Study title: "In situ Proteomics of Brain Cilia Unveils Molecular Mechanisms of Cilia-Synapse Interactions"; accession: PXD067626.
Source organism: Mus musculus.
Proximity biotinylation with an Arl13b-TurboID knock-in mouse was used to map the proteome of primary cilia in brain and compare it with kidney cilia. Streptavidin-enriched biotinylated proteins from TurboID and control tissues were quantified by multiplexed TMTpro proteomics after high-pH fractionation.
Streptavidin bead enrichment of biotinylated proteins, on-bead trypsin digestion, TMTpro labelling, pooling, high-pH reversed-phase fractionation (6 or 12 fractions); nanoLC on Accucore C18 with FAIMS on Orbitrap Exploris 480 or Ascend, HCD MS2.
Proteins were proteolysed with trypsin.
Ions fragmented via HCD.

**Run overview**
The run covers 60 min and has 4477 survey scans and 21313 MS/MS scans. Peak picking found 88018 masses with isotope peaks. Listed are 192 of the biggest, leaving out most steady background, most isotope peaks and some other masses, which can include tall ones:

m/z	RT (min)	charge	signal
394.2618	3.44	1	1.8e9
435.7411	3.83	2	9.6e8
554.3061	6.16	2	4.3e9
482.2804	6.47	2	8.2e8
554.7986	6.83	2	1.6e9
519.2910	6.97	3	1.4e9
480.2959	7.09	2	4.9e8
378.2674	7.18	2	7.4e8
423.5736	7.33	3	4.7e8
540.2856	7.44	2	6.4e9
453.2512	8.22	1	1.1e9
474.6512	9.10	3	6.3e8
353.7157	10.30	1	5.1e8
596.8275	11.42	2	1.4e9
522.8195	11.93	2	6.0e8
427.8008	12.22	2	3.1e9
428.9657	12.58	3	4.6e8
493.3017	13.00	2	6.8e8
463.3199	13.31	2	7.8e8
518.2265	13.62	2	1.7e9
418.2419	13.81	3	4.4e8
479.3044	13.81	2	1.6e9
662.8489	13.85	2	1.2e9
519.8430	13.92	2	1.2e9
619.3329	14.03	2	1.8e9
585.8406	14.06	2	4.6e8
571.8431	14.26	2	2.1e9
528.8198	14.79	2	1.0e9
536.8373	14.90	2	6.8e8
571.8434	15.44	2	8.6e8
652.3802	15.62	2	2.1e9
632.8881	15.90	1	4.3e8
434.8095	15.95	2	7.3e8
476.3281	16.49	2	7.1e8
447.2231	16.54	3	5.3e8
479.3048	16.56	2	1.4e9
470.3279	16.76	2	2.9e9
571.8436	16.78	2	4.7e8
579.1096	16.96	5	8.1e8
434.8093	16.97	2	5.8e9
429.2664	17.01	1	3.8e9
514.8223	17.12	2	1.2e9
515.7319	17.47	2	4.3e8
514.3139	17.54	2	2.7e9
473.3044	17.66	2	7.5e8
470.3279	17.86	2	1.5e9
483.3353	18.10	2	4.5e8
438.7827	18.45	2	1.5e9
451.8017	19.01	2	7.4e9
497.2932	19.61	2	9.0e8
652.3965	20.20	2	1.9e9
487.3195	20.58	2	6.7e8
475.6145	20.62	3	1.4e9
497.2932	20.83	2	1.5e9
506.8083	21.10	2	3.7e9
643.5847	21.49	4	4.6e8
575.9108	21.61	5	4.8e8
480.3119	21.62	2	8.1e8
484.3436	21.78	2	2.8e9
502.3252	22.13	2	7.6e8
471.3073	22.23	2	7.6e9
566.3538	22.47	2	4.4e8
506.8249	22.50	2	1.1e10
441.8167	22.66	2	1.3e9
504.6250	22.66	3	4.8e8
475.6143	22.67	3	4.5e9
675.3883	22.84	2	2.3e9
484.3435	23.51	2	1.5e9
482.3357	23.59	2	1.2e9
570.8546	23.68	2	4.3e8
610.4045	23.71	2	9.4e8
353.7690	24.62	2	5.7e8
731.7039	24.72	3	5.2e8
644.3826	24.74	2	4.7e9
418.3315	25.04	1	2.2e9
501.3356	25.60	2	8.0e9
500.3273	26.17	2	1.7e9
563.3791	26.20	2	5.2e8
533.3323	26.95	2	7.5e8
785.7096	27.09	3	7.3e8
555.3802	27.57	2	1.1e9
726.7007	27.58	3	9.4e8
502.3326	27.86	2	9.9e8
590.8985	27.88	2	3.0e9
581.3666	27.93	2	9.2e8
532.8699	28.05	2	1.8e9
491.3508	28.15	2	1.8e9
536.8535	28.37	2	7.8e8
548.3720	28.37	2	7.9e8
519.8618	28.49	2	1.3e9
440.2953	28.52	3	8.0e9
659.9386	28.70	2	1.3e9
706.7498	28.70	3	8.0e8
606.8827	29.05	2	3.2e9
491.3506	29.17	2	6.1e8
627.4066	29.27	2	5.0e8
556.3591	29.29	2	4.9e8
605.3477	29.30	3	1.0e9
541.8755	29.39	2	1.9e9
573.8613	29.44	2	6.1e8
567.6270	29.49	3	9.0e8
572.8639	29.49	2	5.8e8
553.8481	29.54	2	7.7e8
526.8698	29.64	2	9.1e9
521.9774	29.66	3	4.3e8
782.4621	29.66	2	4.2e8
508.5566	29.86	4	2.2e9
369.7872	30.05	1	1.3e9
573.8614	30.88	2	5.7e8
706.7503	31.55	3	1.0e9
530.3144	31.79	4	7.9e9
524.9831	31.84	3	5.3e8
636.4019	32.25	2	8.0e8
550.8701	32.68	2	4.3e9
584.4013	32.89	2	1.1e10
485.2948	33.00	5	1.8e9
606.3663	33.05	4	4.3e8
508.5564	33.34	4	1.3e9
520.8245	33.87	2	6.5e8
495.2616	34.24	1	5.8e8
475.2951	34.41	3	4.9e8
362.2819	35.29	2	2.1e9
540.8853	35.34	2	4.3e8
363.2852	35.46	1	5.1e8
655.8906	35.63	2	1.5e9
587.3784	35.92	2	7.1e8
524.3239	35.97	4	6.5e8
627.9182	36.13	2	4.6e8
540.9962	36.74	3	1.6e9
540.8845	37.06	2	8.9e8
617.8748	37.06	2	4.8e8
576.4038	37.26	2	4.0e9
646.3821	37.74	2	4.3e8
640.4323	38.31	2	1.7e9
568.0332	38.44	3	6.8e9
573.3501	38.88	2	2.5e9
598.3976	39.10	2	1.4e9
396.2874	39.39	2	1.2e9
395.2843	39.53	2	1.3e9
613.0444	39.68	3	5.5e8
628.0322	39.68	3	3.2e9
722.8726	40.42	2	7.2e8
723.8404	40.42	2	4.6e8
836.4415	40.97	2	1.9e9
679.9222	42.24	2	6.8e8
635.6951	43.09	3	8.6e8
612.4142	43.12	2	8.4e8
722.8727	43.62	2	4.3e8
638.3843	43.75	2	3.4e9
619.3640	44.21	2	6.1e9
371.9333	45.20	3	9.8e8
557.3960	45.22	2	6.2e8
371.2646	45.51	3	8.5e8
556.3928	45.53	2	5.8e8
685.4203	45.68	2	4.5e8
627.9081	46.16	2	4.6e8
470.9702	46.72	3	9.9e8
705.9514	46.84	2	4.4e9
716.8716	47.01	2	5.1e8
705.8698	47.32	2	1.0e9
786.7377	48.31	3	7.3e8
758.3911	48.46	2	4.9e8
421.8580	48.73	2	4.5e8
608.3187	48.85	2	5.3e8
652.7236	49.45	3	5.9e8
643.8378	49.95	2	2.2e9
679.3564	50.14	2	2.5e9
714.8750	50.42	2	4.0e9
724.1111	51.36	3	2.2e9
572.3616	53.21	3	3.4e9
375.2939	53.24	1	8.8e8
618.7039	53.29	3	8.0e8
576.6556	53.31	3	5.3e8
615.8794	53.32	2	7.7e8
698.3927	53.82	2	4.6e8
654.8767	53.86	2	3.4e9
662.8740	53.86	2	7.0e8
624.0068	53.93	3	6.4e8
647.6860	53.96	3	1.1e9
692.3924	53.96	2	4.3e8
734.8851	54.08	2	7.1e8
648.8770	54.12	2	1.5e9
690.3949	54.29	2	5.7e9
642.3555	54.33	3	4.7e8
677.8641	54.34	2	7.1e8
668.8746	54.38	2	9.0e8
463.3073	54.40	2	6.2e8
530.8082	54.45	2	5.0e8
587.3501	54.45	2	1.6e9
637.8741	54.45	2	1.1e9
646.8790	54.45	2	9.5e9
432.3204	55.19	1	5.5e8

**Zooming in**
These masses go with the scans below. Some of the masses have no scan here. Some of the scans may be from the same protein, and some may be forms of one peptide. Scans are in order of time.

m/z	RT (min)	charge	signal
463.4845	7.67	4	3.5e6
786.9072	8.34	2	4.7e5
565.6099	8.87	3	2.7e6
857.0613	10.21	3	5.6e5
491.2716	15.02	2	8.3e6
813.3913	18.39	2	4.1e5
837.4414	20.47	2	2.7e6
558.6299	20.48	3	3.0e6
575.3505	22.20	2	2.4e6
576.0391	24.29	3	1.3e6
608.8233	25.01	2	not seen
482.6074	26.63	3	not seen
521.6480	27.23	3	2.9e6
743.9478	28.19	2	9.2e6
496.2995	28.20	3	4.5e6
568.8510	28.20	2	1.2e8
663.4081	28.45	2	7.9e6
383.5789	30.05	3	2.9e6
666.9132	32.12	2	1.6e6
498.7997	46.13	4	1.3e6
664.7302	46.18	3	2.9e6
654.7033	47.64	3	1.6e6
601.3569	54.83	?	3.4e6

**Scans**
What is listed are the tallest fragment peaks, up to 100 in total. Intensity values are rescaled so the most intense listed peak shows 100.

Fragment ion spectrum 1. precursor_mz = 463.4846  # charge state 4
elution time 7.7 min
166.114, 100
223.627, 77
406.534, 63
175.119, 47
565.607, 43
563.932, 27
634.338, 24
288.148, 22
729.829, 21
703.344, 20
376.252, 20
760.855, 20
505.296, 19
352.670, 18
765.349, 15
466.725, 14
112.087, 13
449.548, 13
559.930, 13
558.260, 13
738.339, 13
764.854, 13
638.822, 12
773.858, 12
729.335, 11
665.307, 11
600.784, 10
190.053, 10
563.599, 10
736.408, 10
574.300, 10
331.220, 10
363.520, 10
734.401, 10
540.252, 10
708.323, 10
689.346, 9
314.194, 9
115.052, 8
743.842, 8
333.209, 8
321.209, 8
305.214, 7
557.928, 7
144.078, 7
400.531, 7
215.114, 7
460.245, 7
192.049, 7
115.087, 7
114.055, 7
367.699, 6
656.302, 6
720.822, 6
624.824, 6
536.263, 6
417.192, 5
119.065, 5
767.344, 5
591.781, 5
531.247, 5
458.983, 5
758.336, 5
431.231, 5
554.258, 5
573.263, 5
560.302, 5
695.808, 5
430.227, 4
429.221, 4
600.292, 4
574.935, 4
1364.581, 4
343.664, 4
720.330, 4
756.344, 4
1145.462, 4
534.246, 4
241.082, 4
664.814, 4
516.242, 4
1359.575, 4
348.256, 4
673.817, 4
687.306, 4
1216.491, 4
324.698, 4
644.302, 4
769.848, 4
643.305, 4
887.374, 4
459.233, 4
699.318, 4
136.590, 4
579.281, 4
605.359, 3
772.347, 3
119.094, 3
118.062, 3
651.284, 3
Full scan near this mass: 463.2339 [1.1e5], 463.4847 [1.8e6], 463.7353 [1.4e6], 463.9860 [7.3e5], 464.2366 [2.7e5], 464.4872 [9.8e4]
Best match: [TMTpro]-AEEERVEEEDRR (99%)
Source protein: Band 4.1-like protein 3 (Epb41l3, Q9WV92)
Annotated peaks: y2^2 (166.11), y3^2 (223.63), y9^3 (406.53), y1 (175.12), b3 (634.34), y4^2 (288.15), y11-NH3^2 (729.83), b9^2 (703.34), b1 (376.25), b10^2 (760.86), b2 (505.30), y5^2 (352.67), y7^2 (466.73), imm. R-NH3 (112.09), y10^3 (449.55), y4-NH3 (558.26), y11^2 (738.34), b8^2 (638.82), y11-H2O^2 (729.34), y10-NH3^2 (665.31), y9-NH3^2 (600.78), b7^2 (574.30), y2 (331.22), y8^3 (363.52), y2-NH3 (314.19), intact tag (305.21), y3-NH3^2 (215.11), b5^2 (460.25), y8-NH3^2 (536.26), y6^2 (417.19), prec-H2O^4 (458.98), y3-NH3 (429.22), y9-H2O^2 (600.29), y5-H2O^2 (343.66), y10-H2O^2 (664.81), a1 (348.26), y10^2 (673.82), y5-NH3 (687.31), prec-NH3^4 (459.23)

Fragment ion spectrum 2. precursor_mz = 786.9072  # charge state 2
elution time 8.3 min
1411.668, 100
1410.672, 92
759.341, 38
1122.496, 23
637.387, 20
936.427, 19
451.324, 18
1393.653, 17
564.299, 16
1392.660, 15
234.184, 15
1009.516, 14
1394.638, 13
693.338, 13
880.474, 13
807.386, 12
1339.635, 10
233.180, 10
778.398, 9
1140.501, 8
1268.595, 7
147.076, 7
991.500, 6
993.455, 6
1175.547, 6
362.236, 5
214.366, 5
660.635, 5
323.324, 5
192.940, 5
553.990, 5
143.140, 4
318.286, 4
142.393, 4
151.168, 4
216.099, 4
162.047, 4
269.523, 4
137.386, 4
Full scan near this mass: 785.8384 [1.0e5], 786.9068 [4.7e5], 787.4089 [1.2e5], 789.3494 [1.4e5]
Best match: [TMTpro]-GSDENEGEK[TMTpro] (99%)
Source protein: Barttin (Bsnd, Q8VIM4)
Annotated peaks: b8 (1122.50), y3 (637.39), b6 (936.43), y1 (451.32), b3 (564.30), y6 (1009.52), b4 (693.34), y5 (880.47), b5 (807.39), prec-NH3^2 (778.40), y6-H2O (991.50), b7 (993.46), b1 (362.24)

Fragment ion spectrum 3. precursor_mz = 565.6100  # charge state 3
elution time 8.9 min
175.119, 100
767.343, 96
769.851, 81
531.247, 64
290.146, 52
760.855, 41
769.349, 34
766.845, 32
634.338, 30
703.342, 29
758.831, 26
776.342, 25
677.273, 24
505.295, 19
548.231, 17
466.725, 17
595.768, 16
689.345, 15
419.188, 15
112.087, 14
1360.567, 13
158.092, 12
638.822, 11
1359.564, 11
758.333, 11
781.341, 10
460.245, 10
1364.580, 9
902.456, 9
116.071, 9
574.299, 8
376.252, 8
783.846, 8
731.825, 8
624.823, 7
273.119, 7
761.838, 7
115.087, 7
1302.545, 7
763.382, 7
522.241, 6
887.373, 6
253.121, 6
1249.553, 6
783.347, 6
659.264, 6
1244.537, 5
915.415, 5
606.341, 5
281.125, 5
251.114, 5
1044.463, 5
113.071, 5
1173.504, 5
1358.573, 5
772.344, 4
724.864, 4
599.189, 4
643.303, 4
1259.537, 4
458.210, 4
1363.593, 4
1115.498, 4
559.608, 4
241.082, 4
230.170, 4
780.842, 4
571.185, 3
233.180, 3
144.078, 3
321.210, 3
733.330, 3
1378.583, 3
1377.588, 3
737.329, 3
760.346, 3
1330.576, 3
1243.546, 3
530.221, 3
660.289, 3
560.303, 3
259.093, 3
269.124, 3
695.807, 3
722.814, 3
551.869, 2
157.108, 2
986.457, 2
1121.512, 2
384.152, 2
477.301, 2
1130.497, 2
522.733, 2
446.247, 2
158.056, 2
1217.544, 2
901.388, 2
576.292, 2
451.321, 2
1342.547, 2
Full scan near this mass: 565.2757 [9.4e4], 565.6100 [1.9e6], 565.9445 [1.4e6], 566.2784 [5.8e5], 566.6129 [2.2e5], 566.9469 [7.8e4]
Relative to scan 1, this peptide measures about 156.10 Da lighter. Recurring here: that scan's b2, b3, b5^2, b7^2, b8^2, b9^2, b10^2 and y1. Moved by the same mass, divided by the ion's charge: that scan's y10^2 to 595.77 (y9^2 here), y11^2 to 660.29 (y10^2 here).
Best match: [TMTpro]-AEEERVEEEDR (99%)
Source protein: Band 4.1-like protein 3 (Epb41l3, Q9WV92)
Annotated peaks: y1 (175.12), y8^2 (531.25), y2 (290.15), b10^2 (760.86), b3 (634.34), b9^2 (703.34), y6 (776.34), y5 (677.27), b2 (505.30), y4 (548.23), y7^2 (466.73), y9^2 (595.77), y3 (419.19), imm. R-NH3 (112.09), y1-NH3 (158.09), b8^2 (638.82), y6-H2O (758.33), b5^2 (460.25), b5-NH3 (902.46), b7^2 (574.30), b1 (376.25), y2-NH3 (273.12), y10-NH3 (1302.55), b4 (763.38), y8-H2O^2 (522.24), y5-H2O (659.26), y7-NH3 (915.42), a3 (606.34), y8-NH3 (1044.46), y9-NH3 (1173.50), y7-NH3^2 (458.21), prec-H2O^3 (559.61), int. EE-H2O (241.08), y4-H2O (530.22), y10^2 (660.29), int. EE (259.09), y1-H2O (157.11), a2 (477.30), y8-NH3^2 (522.73)

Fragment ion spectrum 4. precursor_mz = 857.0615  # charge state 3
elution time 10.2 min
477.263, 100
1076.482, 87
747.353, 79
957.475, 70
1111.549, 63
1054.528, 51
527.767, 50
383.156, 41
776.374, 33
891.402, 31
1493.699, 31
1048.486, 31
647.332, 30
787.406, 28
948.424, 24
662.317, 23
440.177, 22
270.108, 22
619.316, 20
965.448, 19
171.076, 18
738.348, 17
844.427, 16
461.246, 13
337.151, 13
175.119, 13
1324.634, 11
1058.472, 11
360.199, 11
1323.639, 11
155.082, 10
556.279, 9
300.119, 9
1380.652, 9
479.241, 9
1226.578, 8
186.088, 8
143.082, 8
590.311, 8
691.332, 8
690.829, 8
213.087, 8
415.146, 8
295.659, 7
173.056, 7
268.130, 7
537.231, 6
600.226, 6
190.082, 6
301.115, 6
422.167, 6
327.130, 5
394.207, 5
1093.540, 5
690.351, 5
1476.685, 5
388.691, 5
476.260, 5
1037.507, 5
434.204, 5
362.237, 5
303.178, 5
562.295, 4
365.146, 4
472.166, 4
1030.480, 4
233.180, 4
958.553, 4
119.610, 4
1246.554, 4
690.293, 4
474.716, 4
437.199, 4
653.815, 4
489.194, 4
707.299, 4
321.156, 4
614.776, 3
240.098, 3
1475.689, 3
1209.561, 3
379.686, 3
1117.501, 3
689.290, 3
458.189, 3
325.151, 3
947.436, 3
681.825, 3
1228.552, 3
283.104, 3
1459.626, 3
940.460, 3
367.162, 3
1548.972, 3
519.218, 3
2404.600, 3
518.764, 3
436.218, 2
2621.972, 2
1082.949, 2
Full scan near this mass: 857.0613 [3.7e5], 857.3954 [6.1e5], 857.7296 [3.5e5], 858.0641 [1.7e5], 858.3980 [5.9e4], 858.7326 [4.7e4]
Best match: [TMTpro]-GDP[Oxidation]GEDGQP[Oxidation]GPDGPP[Oxidation]GPAGTTGQR (90%)
Source protein: Collagen alpha-2(V) chain (Col5a2, Q3U962)
Annotated peaks: b2 (477.26), b8 (1076.48), y16^2 (747.35), y10 (957.48), y12 (1111.55), y11 (1054.53), y11^2 (527.77), int. P[Oxidation]GPD (383.16), b5 (776.37), b6 (891.40), y16 (1493.70), a8 (1048.49), b4 (647.33), y8 (787.41), b7 (948.42), y14^2 (662.32), int. P[Oxidation]GPDG (440.18), int. GPD (270.11), y6 (619.32), int. P[Oxidation]G (171.08), y16-H2O^2 (738.35), y9 (844.43), y4 (461.25), y1 (175.12), y14 isotope (1324.63), b8-H2O (1058.47), y3 (360.20), y14 (1323.64), int. GP (155.08), y12^2 (556.28), int. P[Oxidation]GE (300.12), y15 (1380.65), y10^2 (479.24), y13 (1226.58), int. GQ (186.09), int. P[Oxidation]G-CO (143.08), b3 (590.31), y15^2 isotope (691.33), y15^2 (690.83), int. PD (213.09), int. DP[Oxidation]GE (415.15), int. DG (173.06), int. P[Oxidation]GP (268.13), int. P[Oxidation]GPDGP (537.23), int. P[Oxidation]GEDGQ (600.23), int. DGQ (301.12), int. GPDG (327.13), y8^2 (394.21), y12-H2O (1093.54), y7 (690.35), y16-NH3 (1476.69), y11-NH3 (1037.51), b1 (362.24), y2 (303.18), y5 (562.30), int. P[Oxidation]GEDG (472.17), b10 (1246.55), y16-H2O (1475.69), y13-NH3 (1209.56), int. GPP[Oxidation]G (325.15), y15-H2O^2 (681.83), int. PDGP (367.16), y11-H2O^2 (518.76), int. PP[Oxidation]GPA (436.22)

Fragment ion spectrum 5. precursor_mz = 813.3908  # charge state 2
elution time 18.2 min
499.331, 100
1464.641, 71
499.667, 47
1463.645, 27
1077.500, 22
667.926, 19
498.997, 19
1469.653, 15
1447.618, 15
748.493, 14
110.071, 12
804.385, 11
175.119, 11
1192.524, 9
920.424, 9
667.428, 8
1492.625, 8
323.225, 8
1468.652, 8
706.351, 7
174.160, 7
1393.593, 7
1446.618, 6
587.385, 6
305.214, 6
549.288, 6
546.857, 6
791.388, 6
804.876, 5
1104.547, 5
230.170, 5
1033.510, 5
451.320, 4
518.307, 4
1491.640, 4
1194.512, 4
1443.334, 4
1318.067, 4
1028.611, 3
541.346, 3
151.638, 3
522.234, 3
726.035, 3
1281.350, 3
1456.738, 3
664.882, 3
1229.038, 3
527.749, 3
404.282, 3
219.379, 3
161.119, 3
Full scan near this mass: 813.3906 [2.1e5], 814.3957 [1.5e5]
Best match: [TMTpro]-EDNQEIASMER (99%)
Source protein: Intraflagellar transport protein 74 homolog (Ift74, Q8BKE9)
Annotated peaks: y9 (1077.50), prec-H2O^2 (804.39), y1 (175.12), y10 (1192.52), b5 (920.42), y6 (706.35), intact tag (305.21), b2 (549.29), b4 (791.39), prec-NH3^2 (804.88), b7 (1104.55), b6 (1033.51), y4 (522.23)

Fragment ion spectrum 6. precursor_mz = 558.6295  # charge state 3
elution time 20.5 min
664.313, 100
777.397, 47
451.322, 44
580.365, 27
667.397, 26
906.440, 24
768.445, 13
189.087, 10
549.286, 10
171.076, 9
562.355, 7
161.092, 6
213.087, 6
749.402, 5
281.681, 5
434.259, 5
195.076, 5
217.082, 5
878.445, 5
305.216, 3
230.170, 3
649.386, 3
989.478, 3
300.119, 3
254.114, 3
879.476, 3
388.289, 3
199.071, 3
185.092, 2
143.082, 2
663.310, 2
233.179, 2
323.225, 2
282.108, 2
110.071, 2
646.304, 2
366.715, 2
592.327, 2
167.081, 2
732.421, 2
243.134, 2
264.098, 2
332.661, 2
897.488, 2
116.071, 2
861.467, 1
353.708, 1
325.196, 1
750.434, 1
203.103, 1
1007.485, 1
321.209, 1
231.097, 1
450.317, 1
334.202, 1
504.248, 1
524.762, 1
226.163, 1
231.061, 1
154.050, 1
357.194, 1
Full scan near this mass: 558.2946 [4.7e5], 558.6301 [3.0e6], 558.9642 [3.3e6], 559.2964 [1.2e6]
Best match: [TMTpro]-EDDLETSEK[TMTpro] (99%)
Source protein: A-kinase anchor protein 12 (Akap12, Q9WTQ5)
Annotated peaks: b3 (664.31), b4 (777.40), y1 (451.32), y2 (580.37), y3 (667.40), b5 (906.44), y4 (768.45), int. TS (189.09), b2 (549.29), int. TS-H2O (171.08), y2-H2O (562.36), int. TS-CO (161.09), int. ET-H2O (213.09), a4 (749.40), y2-H2O^2 (281.68), b1 (434.26), int. SE (217.08), a5 (878.45), intact tag (305.22), y3-H2O (649.39), b6-H2O (989.48), y5-H2O (879.48), int. SE-H2O (199.07), b3-H2O (646.30), int. LE (243.13), y5 (897.49), y3-H2O^2 (325.20), y4-H2O (750.43), int. ET-CO (203.10), b6 (1007.49), int. ET (231.10), y3^2 (334.20), y1^2 (226.16), int. DD (231.06)

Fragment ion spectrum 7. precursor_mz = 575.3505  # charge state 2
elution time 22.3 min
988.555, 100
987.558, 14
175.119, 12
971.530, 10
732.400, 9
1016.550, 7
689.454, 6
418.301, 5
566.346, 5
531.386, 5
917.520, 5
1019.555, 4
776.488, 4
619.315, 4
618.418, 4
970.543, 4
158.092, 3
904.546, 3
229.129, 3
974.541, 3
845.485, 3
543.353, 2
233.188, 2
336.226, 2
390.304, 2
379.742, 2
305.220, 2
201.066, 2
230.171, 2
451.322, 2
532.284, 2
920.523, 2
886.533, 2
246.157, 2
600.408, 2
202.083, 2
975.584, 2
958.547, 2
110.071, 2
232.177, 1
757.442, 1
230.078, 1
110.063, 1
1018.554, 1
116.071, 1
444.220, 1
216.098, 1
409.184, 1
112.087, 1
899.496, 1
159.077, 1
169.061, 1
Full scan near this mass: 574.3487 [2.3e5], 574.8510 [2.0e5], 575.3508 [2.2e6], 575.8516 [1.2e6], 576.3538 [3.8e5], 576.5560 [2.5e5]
Best match: [TMTpro]-LLSASQAR (99%)
Source protein: Fumarylacetoacetase (Fah, P35505)
Annotated peaks: y1 (175.12), y7 (732.40), b4 (689.45), b1 (418.30), prec-H2O^2 (566.35), b2 (531.39), b5 (776.49), y6 (619.32), b3 (618.42), y1-NH3 (158.09), b6 (904.55), y2-NH3 (229.13), a1 (390.30), y5 (532.28), b6-H2O (886.53), y2 (246.16), b3-H2O (600.41), b7 (975.58), b7-NH3 (958.55), y4-NH3 (444.22), imm. R-NH3 (112.09)

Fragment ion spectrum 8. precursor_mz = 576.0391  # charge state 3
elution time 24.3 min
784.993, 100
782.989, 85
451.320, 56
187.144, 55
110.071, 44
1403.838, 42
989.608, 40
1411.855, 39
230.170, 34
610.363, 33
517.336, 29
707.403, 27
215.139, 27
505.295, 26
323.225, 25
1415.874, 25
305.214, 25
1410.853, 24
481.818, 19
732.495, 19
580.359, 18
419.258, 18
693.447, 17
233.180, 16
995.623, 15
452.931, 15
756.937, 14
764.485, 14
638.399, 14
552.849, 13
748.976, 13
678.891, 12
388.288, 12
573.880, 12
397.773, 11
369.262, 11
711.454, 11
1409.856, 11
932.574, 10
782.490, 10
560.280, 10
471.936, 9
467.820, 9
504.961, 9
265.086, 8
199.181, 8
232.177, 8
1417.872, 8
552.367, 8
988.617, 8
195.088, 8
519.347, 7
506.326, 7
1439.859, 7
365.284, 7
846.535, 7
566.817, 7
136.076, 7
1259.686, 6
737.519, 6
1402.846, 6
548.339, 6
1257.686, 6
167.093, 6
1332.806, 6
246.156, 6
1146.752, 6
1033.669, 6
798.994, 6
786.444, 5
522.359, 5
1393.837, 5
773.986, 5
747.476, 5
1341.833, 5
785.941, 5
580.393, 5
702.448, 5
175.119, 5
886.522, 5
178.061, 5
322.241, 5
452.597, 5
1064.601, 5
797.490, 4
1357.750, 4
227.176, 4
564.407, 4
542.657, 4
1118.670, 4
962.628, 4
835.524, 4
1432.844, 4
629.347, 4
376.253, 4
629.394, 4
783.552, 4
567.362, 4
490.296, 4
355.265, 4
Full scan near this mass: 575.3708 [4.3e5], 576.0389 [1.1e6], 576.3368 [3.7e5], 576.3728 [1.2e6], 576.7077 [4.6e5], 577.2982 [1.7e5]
Best match: [TMTpro]-AGPK[TMTpro]ALEK[TMTpro] (90%)
Source protein: A-kinase anchor protein 12 (Akap12, Q9WTQ5)
Annotated peaks: y1 (451.32), b5^2 (517.34), intact tag (305.21), b4^2 (481.82), y2 (580.36), y3 (693.45), y4 (764.49), b7^2 (638.40), b6^2 (573.88), b6 (1146.75), b5 (1033.67), b4 (962.63), b1 (376.25), b7-H2O^2 (629.39)

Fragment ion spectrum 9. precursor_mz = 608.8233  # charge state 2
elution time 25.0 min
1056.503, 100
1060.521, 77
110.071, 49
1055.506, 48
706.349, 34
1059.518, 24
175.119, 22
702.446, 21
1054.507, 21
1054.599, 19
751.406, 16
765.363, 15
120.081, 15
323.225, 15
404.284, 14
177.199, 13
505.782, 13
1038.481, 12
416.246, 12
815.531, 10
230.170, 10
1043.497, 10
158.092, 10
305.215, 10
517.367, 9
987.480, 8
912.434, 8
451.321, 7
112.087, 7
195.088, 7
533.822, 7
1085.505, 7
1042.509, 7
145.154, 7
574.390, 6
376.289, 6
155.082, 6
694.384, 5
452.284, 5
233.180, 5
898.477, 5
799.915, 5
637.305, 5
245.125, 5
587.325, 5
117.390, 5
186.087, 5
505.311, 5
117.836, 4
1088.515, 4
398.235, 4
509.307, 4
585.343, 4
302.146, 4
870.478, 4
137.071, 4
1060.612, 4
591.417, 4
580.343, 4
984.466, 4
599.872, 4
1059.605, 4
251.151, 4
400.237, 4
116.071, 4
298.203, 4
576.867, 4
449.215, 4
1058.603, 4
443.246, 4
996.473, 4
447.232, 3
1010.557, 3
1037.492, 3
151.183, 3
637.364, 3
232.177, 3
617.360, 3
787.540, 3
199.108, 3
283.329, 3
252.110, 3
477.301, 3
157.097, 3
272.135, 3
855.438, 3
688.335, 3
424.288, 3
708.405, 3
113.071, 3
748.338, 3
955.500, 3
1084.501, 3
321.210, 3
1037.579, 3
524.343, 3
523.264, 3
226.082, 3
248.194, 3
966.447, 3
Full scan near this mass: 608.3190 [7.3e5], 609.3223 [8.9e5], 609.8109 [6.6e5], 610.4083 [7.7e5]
Best match: [TMTpro]-FGAGGGFGSR (99%)
Source protein: Keratin, type II cytoskeletal 1 (KRT1, P04264, Homo sapiens) (or a close relative), a common contaminant
Annotated peaks: y1 (175.12), b6 (751.41), y9 (765.36), imm. F (120.08), y1-NH3 (158.09), intact tag (305.22), imm. R-NH3 (112.09), b5 (694.38), b1 (452.28), b7 (898.48), y7 (637.31), y2-NH3 (245.13), b2 (509.31), y3-NH3 (302.15), a7 (870.48), b3 (580.34), y4-NH3 (449.22), b4 (637.36), a1 (424.29), y9-NH3 (748.34), b8 (955.50), y5 (523.26)

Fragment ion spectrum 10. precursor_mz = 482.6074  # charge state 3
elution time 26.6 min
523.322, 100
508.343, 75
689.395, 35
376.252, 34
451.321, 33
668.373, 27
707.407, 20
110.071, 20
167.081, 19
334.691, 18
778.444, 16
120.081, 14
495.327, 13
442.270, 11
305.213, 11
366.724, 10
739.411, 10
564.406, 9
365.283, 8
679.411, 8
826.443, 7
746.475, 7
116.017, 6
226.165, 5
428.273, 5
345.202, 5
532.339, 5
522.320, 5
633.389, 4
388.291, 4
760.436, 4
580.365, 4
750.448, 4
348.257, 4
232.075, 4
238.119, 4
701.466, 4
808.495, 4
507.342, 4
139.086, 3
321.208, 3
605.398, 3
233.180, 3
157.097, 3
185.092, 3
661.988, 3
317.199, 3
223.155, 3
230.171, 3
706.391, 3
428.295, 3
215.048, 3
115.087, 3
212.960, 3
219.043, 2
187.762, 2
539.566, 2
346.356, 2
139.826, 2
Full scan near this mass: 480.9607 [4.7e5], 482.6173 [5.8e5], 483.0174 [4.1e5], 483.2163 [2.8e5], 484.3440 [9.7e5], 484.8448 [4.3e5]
Best match: [TMTpro]-AFPSAC[Carbamidomethyl]GK[TMTpro] (99%)
Source protein: Phosphoenolpyruvate carboxykinase, cytosolic [GTP] (Pck1, Q9Z2V4) (or a close relative)
Annotated peaks: b2 (523.32), y2 (508.34), b4-H2O (689.40), b1 (376.25), y1 (451.32), y3 (668.37), b4 (707.41), int. PS-H2O (167.08), y3^2 (334.69), b5 (778.44), imm. F (120.08), a2 (495.33), intact tag (305.21), y4 (739.41), a4 (679.41), y5 (826.44), y1^2 (226.17), b5-H2O (760.44), a5 (750.45), a1 (348.26), int. AC[Carbamidomethyl] (232.08), int. PS-CO (157.10), int. PS (185.09)

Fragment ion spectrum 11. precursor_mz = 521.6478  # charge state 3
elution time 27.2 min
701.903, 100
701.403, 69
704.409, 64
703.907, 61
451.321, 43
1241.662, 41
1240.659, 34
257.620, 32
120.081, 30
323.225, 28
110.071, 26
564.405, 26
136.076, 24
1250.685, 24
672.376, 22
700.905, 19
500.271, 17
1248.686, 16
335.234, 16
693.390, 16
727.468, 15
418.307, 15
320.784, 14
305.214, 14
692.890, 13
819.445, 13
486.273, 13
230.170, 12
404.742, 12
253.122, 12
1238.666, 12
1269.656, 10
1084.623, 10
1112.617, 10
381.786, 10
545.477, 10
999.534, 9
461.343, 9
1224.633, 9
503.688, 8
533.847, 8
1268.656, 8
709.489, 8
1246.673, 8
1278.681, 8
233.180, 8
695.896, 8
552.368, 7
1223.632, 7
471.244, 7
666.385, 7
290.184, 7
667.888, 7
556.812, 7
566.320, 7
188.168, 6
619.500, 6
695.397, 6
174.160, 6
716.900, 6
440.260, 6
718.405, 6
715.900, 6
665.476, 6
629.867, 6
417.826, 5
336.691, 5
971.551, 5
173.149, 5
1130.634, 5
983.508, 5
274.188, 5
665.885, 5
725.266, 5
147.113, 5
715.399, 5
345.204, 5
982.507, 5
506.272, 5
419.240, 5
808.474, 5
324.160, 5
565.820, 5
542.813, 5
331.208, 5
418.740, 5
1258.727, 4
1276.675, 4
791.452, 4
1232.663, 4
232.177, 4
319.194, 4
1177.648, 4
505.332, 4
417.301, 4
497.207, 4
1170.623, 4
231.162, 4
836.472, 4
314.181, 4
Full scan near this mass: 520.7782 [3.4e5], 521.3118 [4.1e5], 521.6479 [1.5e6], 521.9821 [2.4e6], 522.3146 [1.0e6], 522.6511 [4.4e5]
Best match: [TMTpro]-RNNFYIK[TMTpro] (95%)
Source protein: Band 4.1-like protein 3 (Epb41l3, Q9WV92)
Annotated peaks: y1 (451.32), imm. F (120.08), y2 (564.41), imm. Y (136.08), b3-NH3 (672.38), b5^2 (500.27), y3 (727.47), intact tag (305.21), b4-NH3 (819.45), a6 (1084.62), b6 (1112.62), b5 (999.53), b6^2 (556.81), b3-NH3^2 (336.69), y5-NH3 (971.55), b5-NH3 isotope (983.51), b3^2 (345.20), b5-NH3 (982.51), b4^2 isotope (419.24), a4 (808.47), b4^2 (418.74), b1^2 (231.16), b4 (836.47)

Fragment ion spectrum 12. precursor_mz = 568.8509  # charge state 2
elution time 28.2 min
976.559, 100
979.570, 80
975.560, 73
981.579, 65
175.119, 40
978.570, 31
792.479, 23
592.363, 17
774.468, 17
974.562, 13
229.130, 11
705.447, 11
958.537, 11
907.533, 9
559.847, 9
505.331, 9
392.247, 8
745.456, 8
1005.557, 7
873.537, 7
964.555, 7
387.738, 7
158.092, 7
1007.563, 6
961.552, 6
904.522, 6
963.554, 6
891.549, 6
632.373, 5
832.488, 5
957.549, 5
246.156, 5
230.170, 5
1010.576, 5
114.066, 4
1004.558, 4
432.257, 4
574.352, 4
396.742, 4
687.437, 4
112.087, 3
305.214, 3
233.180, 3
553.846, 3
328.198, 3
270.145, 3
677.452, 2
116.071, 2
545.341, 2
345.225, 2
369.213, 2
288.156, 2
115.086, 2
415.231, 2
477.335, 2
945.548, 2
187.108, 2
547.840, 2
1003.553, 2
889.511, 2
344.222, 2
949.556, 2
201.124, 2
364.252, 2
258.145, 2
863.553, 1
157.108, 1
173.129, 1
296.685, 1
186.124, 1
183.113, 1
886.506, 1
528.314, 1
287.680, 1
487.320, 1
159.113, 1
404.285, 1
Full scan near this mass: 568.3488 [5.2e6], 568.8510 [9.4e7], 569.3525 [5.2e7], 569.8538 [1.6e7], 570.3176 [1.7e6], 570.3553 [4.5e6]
Best match: [TMTpro]-SISISVAR (99%)
Source protein: Keratin, type II cytoskeletal 1 (KRT1, P04264, Homo sapiens) (or a close relative), a common contaminant
Annotated peaks: y1 (175.12), b5 (792.48), b3 (592.36), b5-H2O (774.47), y2-NH3 (229.13), b4 (705.45), prec-H2O^2 (559.85), b2 (505.33), b1 (392.25), y7 (745.46), b6-H2O (873.54), y1-NH3 (158.09), b6 (891.55), y6 (632.37), y2 (246.16), y4 (432.26), b3-H2O (574.35), b4-H2O (687.44), imm. R-NH3 (112.09), intact tag (305.21), y3-NH3 (328.20), int. SIS-H2O (270.15), a4 (677.45), y5 (545.34), y3 (345.23), int. SIS (288.16), y4-NH3 (415.23), a2 (477.34), a1 (364.25), int. SVA (258.15), a6 (863.55), y1-H2O (157.11), y5-NH3 (528.31), b2-H2O (487.32)

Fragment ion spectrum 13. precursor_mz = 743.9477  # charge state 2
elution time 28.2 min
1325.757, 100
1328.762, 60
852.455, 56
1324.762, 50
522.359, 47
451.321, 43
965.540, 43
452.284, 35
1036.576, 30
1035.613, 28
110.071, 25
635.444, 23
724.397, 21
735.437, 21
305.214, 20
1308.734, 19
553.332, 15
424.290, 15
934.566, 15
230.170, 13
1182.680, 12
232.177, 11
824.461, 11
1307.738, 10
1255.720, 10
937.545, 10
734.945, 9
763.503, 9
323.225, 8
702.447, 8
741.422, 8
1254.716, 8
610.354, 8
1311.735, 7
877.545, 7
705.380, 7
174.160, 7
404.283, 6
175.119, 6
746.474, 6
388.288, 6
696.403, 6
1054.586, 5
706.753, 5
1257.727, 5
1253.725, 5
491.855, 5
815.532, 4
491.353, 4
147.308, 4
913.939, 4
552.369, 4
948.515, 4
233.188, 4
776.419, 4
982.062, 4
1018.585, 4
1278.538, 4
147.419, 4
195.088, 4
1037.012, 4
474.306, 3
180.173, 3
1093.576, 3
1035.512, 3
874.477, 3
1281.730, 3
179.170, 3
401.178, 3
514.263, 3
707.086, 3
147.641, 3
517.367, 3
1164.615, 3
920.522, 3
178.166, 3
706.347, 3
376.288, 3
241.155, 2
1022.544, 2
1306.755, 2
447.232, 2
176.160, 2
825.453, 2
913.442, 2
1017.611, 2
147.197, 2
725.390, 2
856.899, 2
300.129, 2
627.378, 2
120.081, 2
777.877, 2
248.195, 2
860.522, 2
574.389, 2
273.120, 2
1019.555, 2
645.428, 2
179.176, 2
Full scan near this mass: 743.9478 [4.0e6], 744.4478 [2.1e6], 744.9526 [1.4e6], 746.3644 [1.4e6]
Best match: [TMTpro]-FTGNQIAK[TMTpro] (99%)
Source protein: Xylulose kinase (Xylb, Q3TNA1)
Annotated peaks: b5 (852.46), y2 (522.36), y1 (451.32), b6 (965.54), b1 (452.28), b7 (1036.58), y7 (1035.61), y3 (635.44), b4 (724.40), prec-NH3^2 (735.44), intact tag (305.21), b2 (553.33), a1 (424.29), y6 (934.57), a5 (824.46), a6 (937.55), prec-H2O^2 (734.95), y4 (763.50), b3 (610.35), y5 (877.55), y4-NH3 (746.47), a4 (696.40), b6-NH3 (948.52), y7-NH3 (1018.59), int. TGNQ (401.18), y7-H2O (1017.61), int. GNQ (300.13), imm. F (120.08), y5-NH3 (860.52), int. TGN (273.12), b7-NH3 (1019.56)

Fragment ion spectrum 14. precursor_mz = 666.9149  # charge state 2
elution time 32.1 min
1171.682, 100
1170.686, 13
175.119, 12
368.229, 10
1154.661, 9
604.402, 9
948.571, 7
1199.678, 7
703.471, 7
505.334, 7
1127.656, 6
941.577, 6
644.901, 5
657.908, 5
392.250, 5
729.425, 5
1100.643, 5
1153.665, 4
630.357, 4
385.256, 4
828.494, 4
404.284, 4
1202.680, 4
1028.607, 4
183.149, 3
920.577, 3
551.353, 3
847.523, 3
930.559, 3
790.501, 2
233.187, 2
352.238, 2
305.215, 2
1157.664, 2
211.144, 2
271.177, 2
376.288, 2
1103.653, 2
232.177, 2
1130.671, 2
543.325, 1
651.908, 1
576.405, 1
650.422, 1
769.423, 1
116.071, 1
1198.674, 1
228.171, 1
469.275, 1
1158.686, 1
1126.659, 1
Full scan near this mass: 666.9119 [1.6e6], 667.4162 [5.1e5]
Best match: [TMTpro]-SIVVSGTPIR (99%)
Source protein: Fumarylacetoacetase (Fah, P35505)
Annotated peaks: y1 (175.12), y3-NH3 (368.23), b3 (604.40), b7 (948.57), b4 (703.47), b2 (505.33), y9 (941.58), prec-H2O^2 (657.91), b1 (392.25), y7 (729.43), y6 (630.36), y3 (385.26), y8 (828.49), a7 (920.58), b6 (847.52), b7-H2O (930.56), b5 (790.50), intact tag (305.22), y2-NH3 (271.18), y5 (543.33), a3 (576.41), y4-NH3 (469.28)

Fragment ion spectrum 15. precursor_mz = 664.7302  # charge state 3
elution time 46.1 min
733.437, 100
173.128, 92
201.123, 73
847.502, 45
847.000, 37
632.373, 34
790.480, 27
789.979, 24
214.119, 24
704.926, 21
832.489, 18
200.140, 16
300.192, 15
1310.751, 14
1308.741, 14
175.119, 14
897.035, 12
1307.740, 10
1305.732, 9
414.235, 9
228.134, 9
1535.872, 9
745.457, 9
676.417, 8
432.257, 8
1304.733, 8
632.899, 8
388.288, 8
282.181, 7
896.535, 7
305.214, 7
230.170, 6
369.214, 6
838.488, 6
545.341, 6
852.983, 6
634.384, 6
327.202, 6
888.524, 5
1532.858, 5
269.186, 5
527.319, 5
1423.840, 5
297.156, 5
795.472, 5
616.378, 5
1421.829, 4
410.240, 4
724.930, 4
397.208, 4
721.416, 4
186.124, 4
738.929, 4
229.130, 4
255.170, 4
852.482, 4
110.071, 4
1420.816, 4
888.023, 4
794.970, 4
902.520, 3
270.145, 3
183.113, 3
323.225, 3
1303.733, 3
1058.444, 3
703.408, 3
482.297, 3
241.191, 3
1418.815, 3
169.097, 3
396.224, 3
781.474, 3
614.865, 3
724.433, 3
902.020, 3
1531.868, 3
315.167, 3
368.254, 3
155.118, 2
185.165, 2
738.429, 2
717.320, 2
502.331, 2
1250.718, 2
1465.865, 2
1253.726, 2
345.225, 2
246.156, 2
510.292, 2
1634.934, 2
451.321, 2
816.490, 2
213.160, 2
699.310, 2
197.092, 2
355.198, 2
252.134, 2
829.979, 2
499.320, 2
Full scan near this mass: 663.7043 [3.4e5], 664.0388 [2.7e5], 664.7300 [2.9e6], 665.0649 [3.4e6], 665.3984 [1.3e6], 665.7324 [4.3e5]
Against scan 12, this peptide measures about 855.48 Da heavier. The peaks in common include that scan's y1, y2, y3, y4, y5, y6 and y7.
Best match: SLVNLGGSK[TMTpro]SISISVAR (99%)
Source protein: Keratin, type II cytoskeletal 1 (KRT1, P04264, Homo sapiens) (or a close relative), a common contaminant
Annotated peaks: y12^2 (733.44), a2 (173.13), b2 (201.12), y14^2 isotope (847.50), y14^2 (847.00), y6 (632.37), y13^2 isotope (790.48), y13^2 (789.98), int. VN (214.12), y11^2 (704.93), y8 (832.49), int. NL-CO (200.14), b3 (300.19), y1 (175.12), y15^2 isotope (897.04), b4 (414.24), int. NL (228.13), y7 (745.46), y10^2 (676.42), y4 (432.26), y9^2 (632.90), b3-H2O (282.18), y15^2 (896.54), intact tag (305.21), y14-NH3^2 (838.49), y5 (545.34), int. GGSK[TMTpro] (634.38), int. LVN (327.20), y15-NH3^2 isotope (888.52), b5 (527.32), y12-NH3^2 (724.93), b4-NH3 (397.21), int. VN-CO (186.12), y2-NH3 (229.13), y15-NH3^2 (888.02), b2-H2O (183.11), b4-H2O (396.22), b12^2 (724.43), int. LGGS (315.17), int. LV-CO (185.17), y12 (1465.87), y3 (345.23), y2 (246.16), b5-NH3 (510.29), int. LV (213.16), a5 (499.32)

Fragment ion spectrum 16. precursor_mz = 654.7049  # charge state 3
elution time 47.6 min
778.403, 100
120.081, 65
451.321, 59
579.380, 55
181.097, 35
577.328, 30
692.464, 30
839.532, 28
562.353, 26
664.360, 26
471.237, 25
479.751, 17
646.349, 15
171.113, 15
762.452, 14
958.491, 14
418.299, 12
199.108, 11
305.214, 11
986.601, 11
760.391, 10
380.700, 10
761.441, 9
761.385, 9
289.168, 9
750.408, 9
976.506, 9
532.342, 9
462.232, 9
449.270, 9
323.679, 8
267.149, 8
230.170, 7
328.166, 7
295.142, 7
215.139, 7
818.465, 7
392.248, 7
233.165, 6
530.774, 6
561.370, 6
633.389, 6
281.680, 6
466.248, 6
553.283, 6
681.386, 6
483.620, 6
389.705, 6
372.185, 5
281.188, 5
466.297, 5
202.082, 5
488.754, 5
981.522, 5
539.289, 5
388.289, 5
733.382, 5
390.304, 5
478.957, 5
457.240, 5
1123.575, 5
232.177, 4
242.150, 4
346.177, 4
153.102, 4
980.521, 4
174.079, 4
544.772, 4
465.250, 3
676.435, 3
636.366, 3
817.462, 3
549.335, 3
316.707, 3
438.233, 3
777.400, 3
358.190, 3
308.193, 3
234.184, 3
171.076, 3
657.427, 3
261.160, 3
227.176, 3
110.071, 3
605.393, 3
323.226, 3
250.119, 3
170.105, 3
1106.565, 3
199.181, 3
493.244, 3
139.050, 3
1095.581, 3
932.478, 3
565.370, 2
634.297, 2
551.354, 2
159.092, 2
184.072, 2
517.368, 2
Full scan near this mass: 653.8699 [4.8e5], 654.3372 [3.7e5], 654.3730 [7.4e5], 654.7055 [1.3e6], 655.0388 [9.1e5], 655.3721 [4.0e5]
Best match: [TMTpro]-SGQSNPTFFLQK[TMTpro] (99%)
Source protein: Acyl-CoA dehydrogenase family member 11 (Acad11, Q80XL6)
Annotated peaks: b5 (778.40), imm. F (120.08), y1 (451.32), y2 (579.38), int. PT-H2O (181.10), b3 (577.33), y3 (692.46), y4 (839.53), y2-NH3 (562.35), b4 (664.36), b4-H2O (646.35), int. PT-CO (171.11), b7-H2O (958.49), int. PT (199.11), intact tag (305.21), y5 (986.60), b5-H2O (760.39), a5 (750.41), b7 (976.51), b2 (449.27), int. FF-CO (267.15), int. PTF-H2O (328.17), int. FF (295.14), b1 (392.25), int. FL-CO (233.17), y2-H2O (561.37), y2-NH3^2 (281.68), int. SN (202.08), b8 (1123.58), int. LQ (242.15), int. PTF (346.18), a4 (636.37), a3 (549.34), int. FL (261.16), int. PTFF (493.24), a8 (1095.58), int. SN-H2O (184.07)

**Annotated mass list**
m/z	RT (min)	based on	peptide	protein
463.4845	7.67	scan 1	[TMTpro]-AEEERVEEEDRR	Epb41l3
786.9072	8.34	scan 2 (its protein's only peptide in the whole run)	[TMTpro]-GSDENEGEK[TMTpro]	Bsnd (rests on one peptide)
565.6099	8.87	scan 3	[TMTpro]-AEEERVEEEDR	Epb41l3
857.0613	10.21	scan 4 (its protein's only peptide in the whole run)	[TMTpro]-GDP[Oxidation]GEDGQP[Oxidation]GPDGPP[Oxidation]GPAGTTGQR	Col5a2 (rests on one peptide)
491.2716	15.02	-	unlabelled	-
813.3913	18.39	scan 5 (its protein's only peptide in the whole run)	[TMTpro]-EDNQEIASMER	Ift74 (rests on one peptide)
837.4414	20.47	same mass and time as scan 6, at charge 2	[TMTpro]-EDDLETSEK[TMTpro]	Akap12
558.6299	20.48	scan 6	[TMTpro]-EDDLETSEK[TMTpro]	Akap12
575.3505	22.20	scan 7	[TMTpro]-LLSASQAR	Fah
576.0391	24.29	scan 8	[TMTpro]-AGPK[TMTpro]ALEK[TMTpro]	Akap12
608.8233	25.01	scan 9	[TMTpro]-FGAGGGFGSR	KRT1 of Homo sapiens (or a close relative), a contaminant
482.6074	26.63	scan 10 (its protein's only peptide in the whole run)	[TMTpro]-AFPSAC[Carbamidomethyl]GK[TMTpro]	Pck1 (or a close relative) (rests on one peptide)
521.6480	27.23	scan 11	[TMTpro]-RNNFYIK[TMTpro]	Epb41l3
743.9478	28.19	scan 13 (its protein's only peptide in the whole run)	[TMTpro]-FTGNQIAK[TMTpro]	Xylb (rests on one peptide)
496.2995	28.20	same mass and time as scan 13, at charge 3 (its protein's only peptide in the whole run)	[TMTpro]-FTGNQIAK[TMTpro]	Xylb (rests on one peptide)
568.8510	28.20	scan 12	[TMTpro]-SISISVAR	KRT1 of Homo sapiens (or a close relative), a contaminant
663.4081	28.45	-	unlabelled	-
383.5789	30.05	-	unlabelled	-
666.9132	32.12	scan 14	[TMTpro]-SIVVSGTPIR	Fah
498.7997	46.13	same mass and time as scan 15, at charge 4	SLVNLGGSK[TMTpro]SISISVAR	KRT1 of Homo sapiens (or a close relative), a contaminant
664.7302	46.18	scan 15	SLVNLGGSK[TMTpro]SISISVAR	KRT1 of Homo sapiens (or a close relative), a contaminant
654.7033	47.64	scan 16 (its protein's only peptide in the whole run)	[TMTpro]-SGQSNPTFFLQK[TMTpro]	Acad11 (rests on one peptide)
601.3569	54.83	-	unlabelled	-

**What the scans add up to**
- Scans 1, 3 and 11: 3 peptides of Band 4.1-like protein 3 (Epb41l3, Q9WV92). These scans cover residues 352-358 and 500-511 of its 929 residues.
- Scans 6 and 8: 2 peptides of A-kinase anchor protein 12 (Akap12, Q9WTQ5). These scans cover residues 305-313 and 1044-1051 of its 1684 residues.
- Scans 7 and 14: 2 peptides of Fumarylacetoacetase (Fah, P35505). These scans cover residues 88-95 and 165-174 of its 419 residues.
- Scans 9, 12 and 15: 3 peptides of Keratin, type II cytoskeletal 1 (KRT1, P04264, Homo sapiens), a common contaminant. These scans cover residues 56-82 of its 644 residues.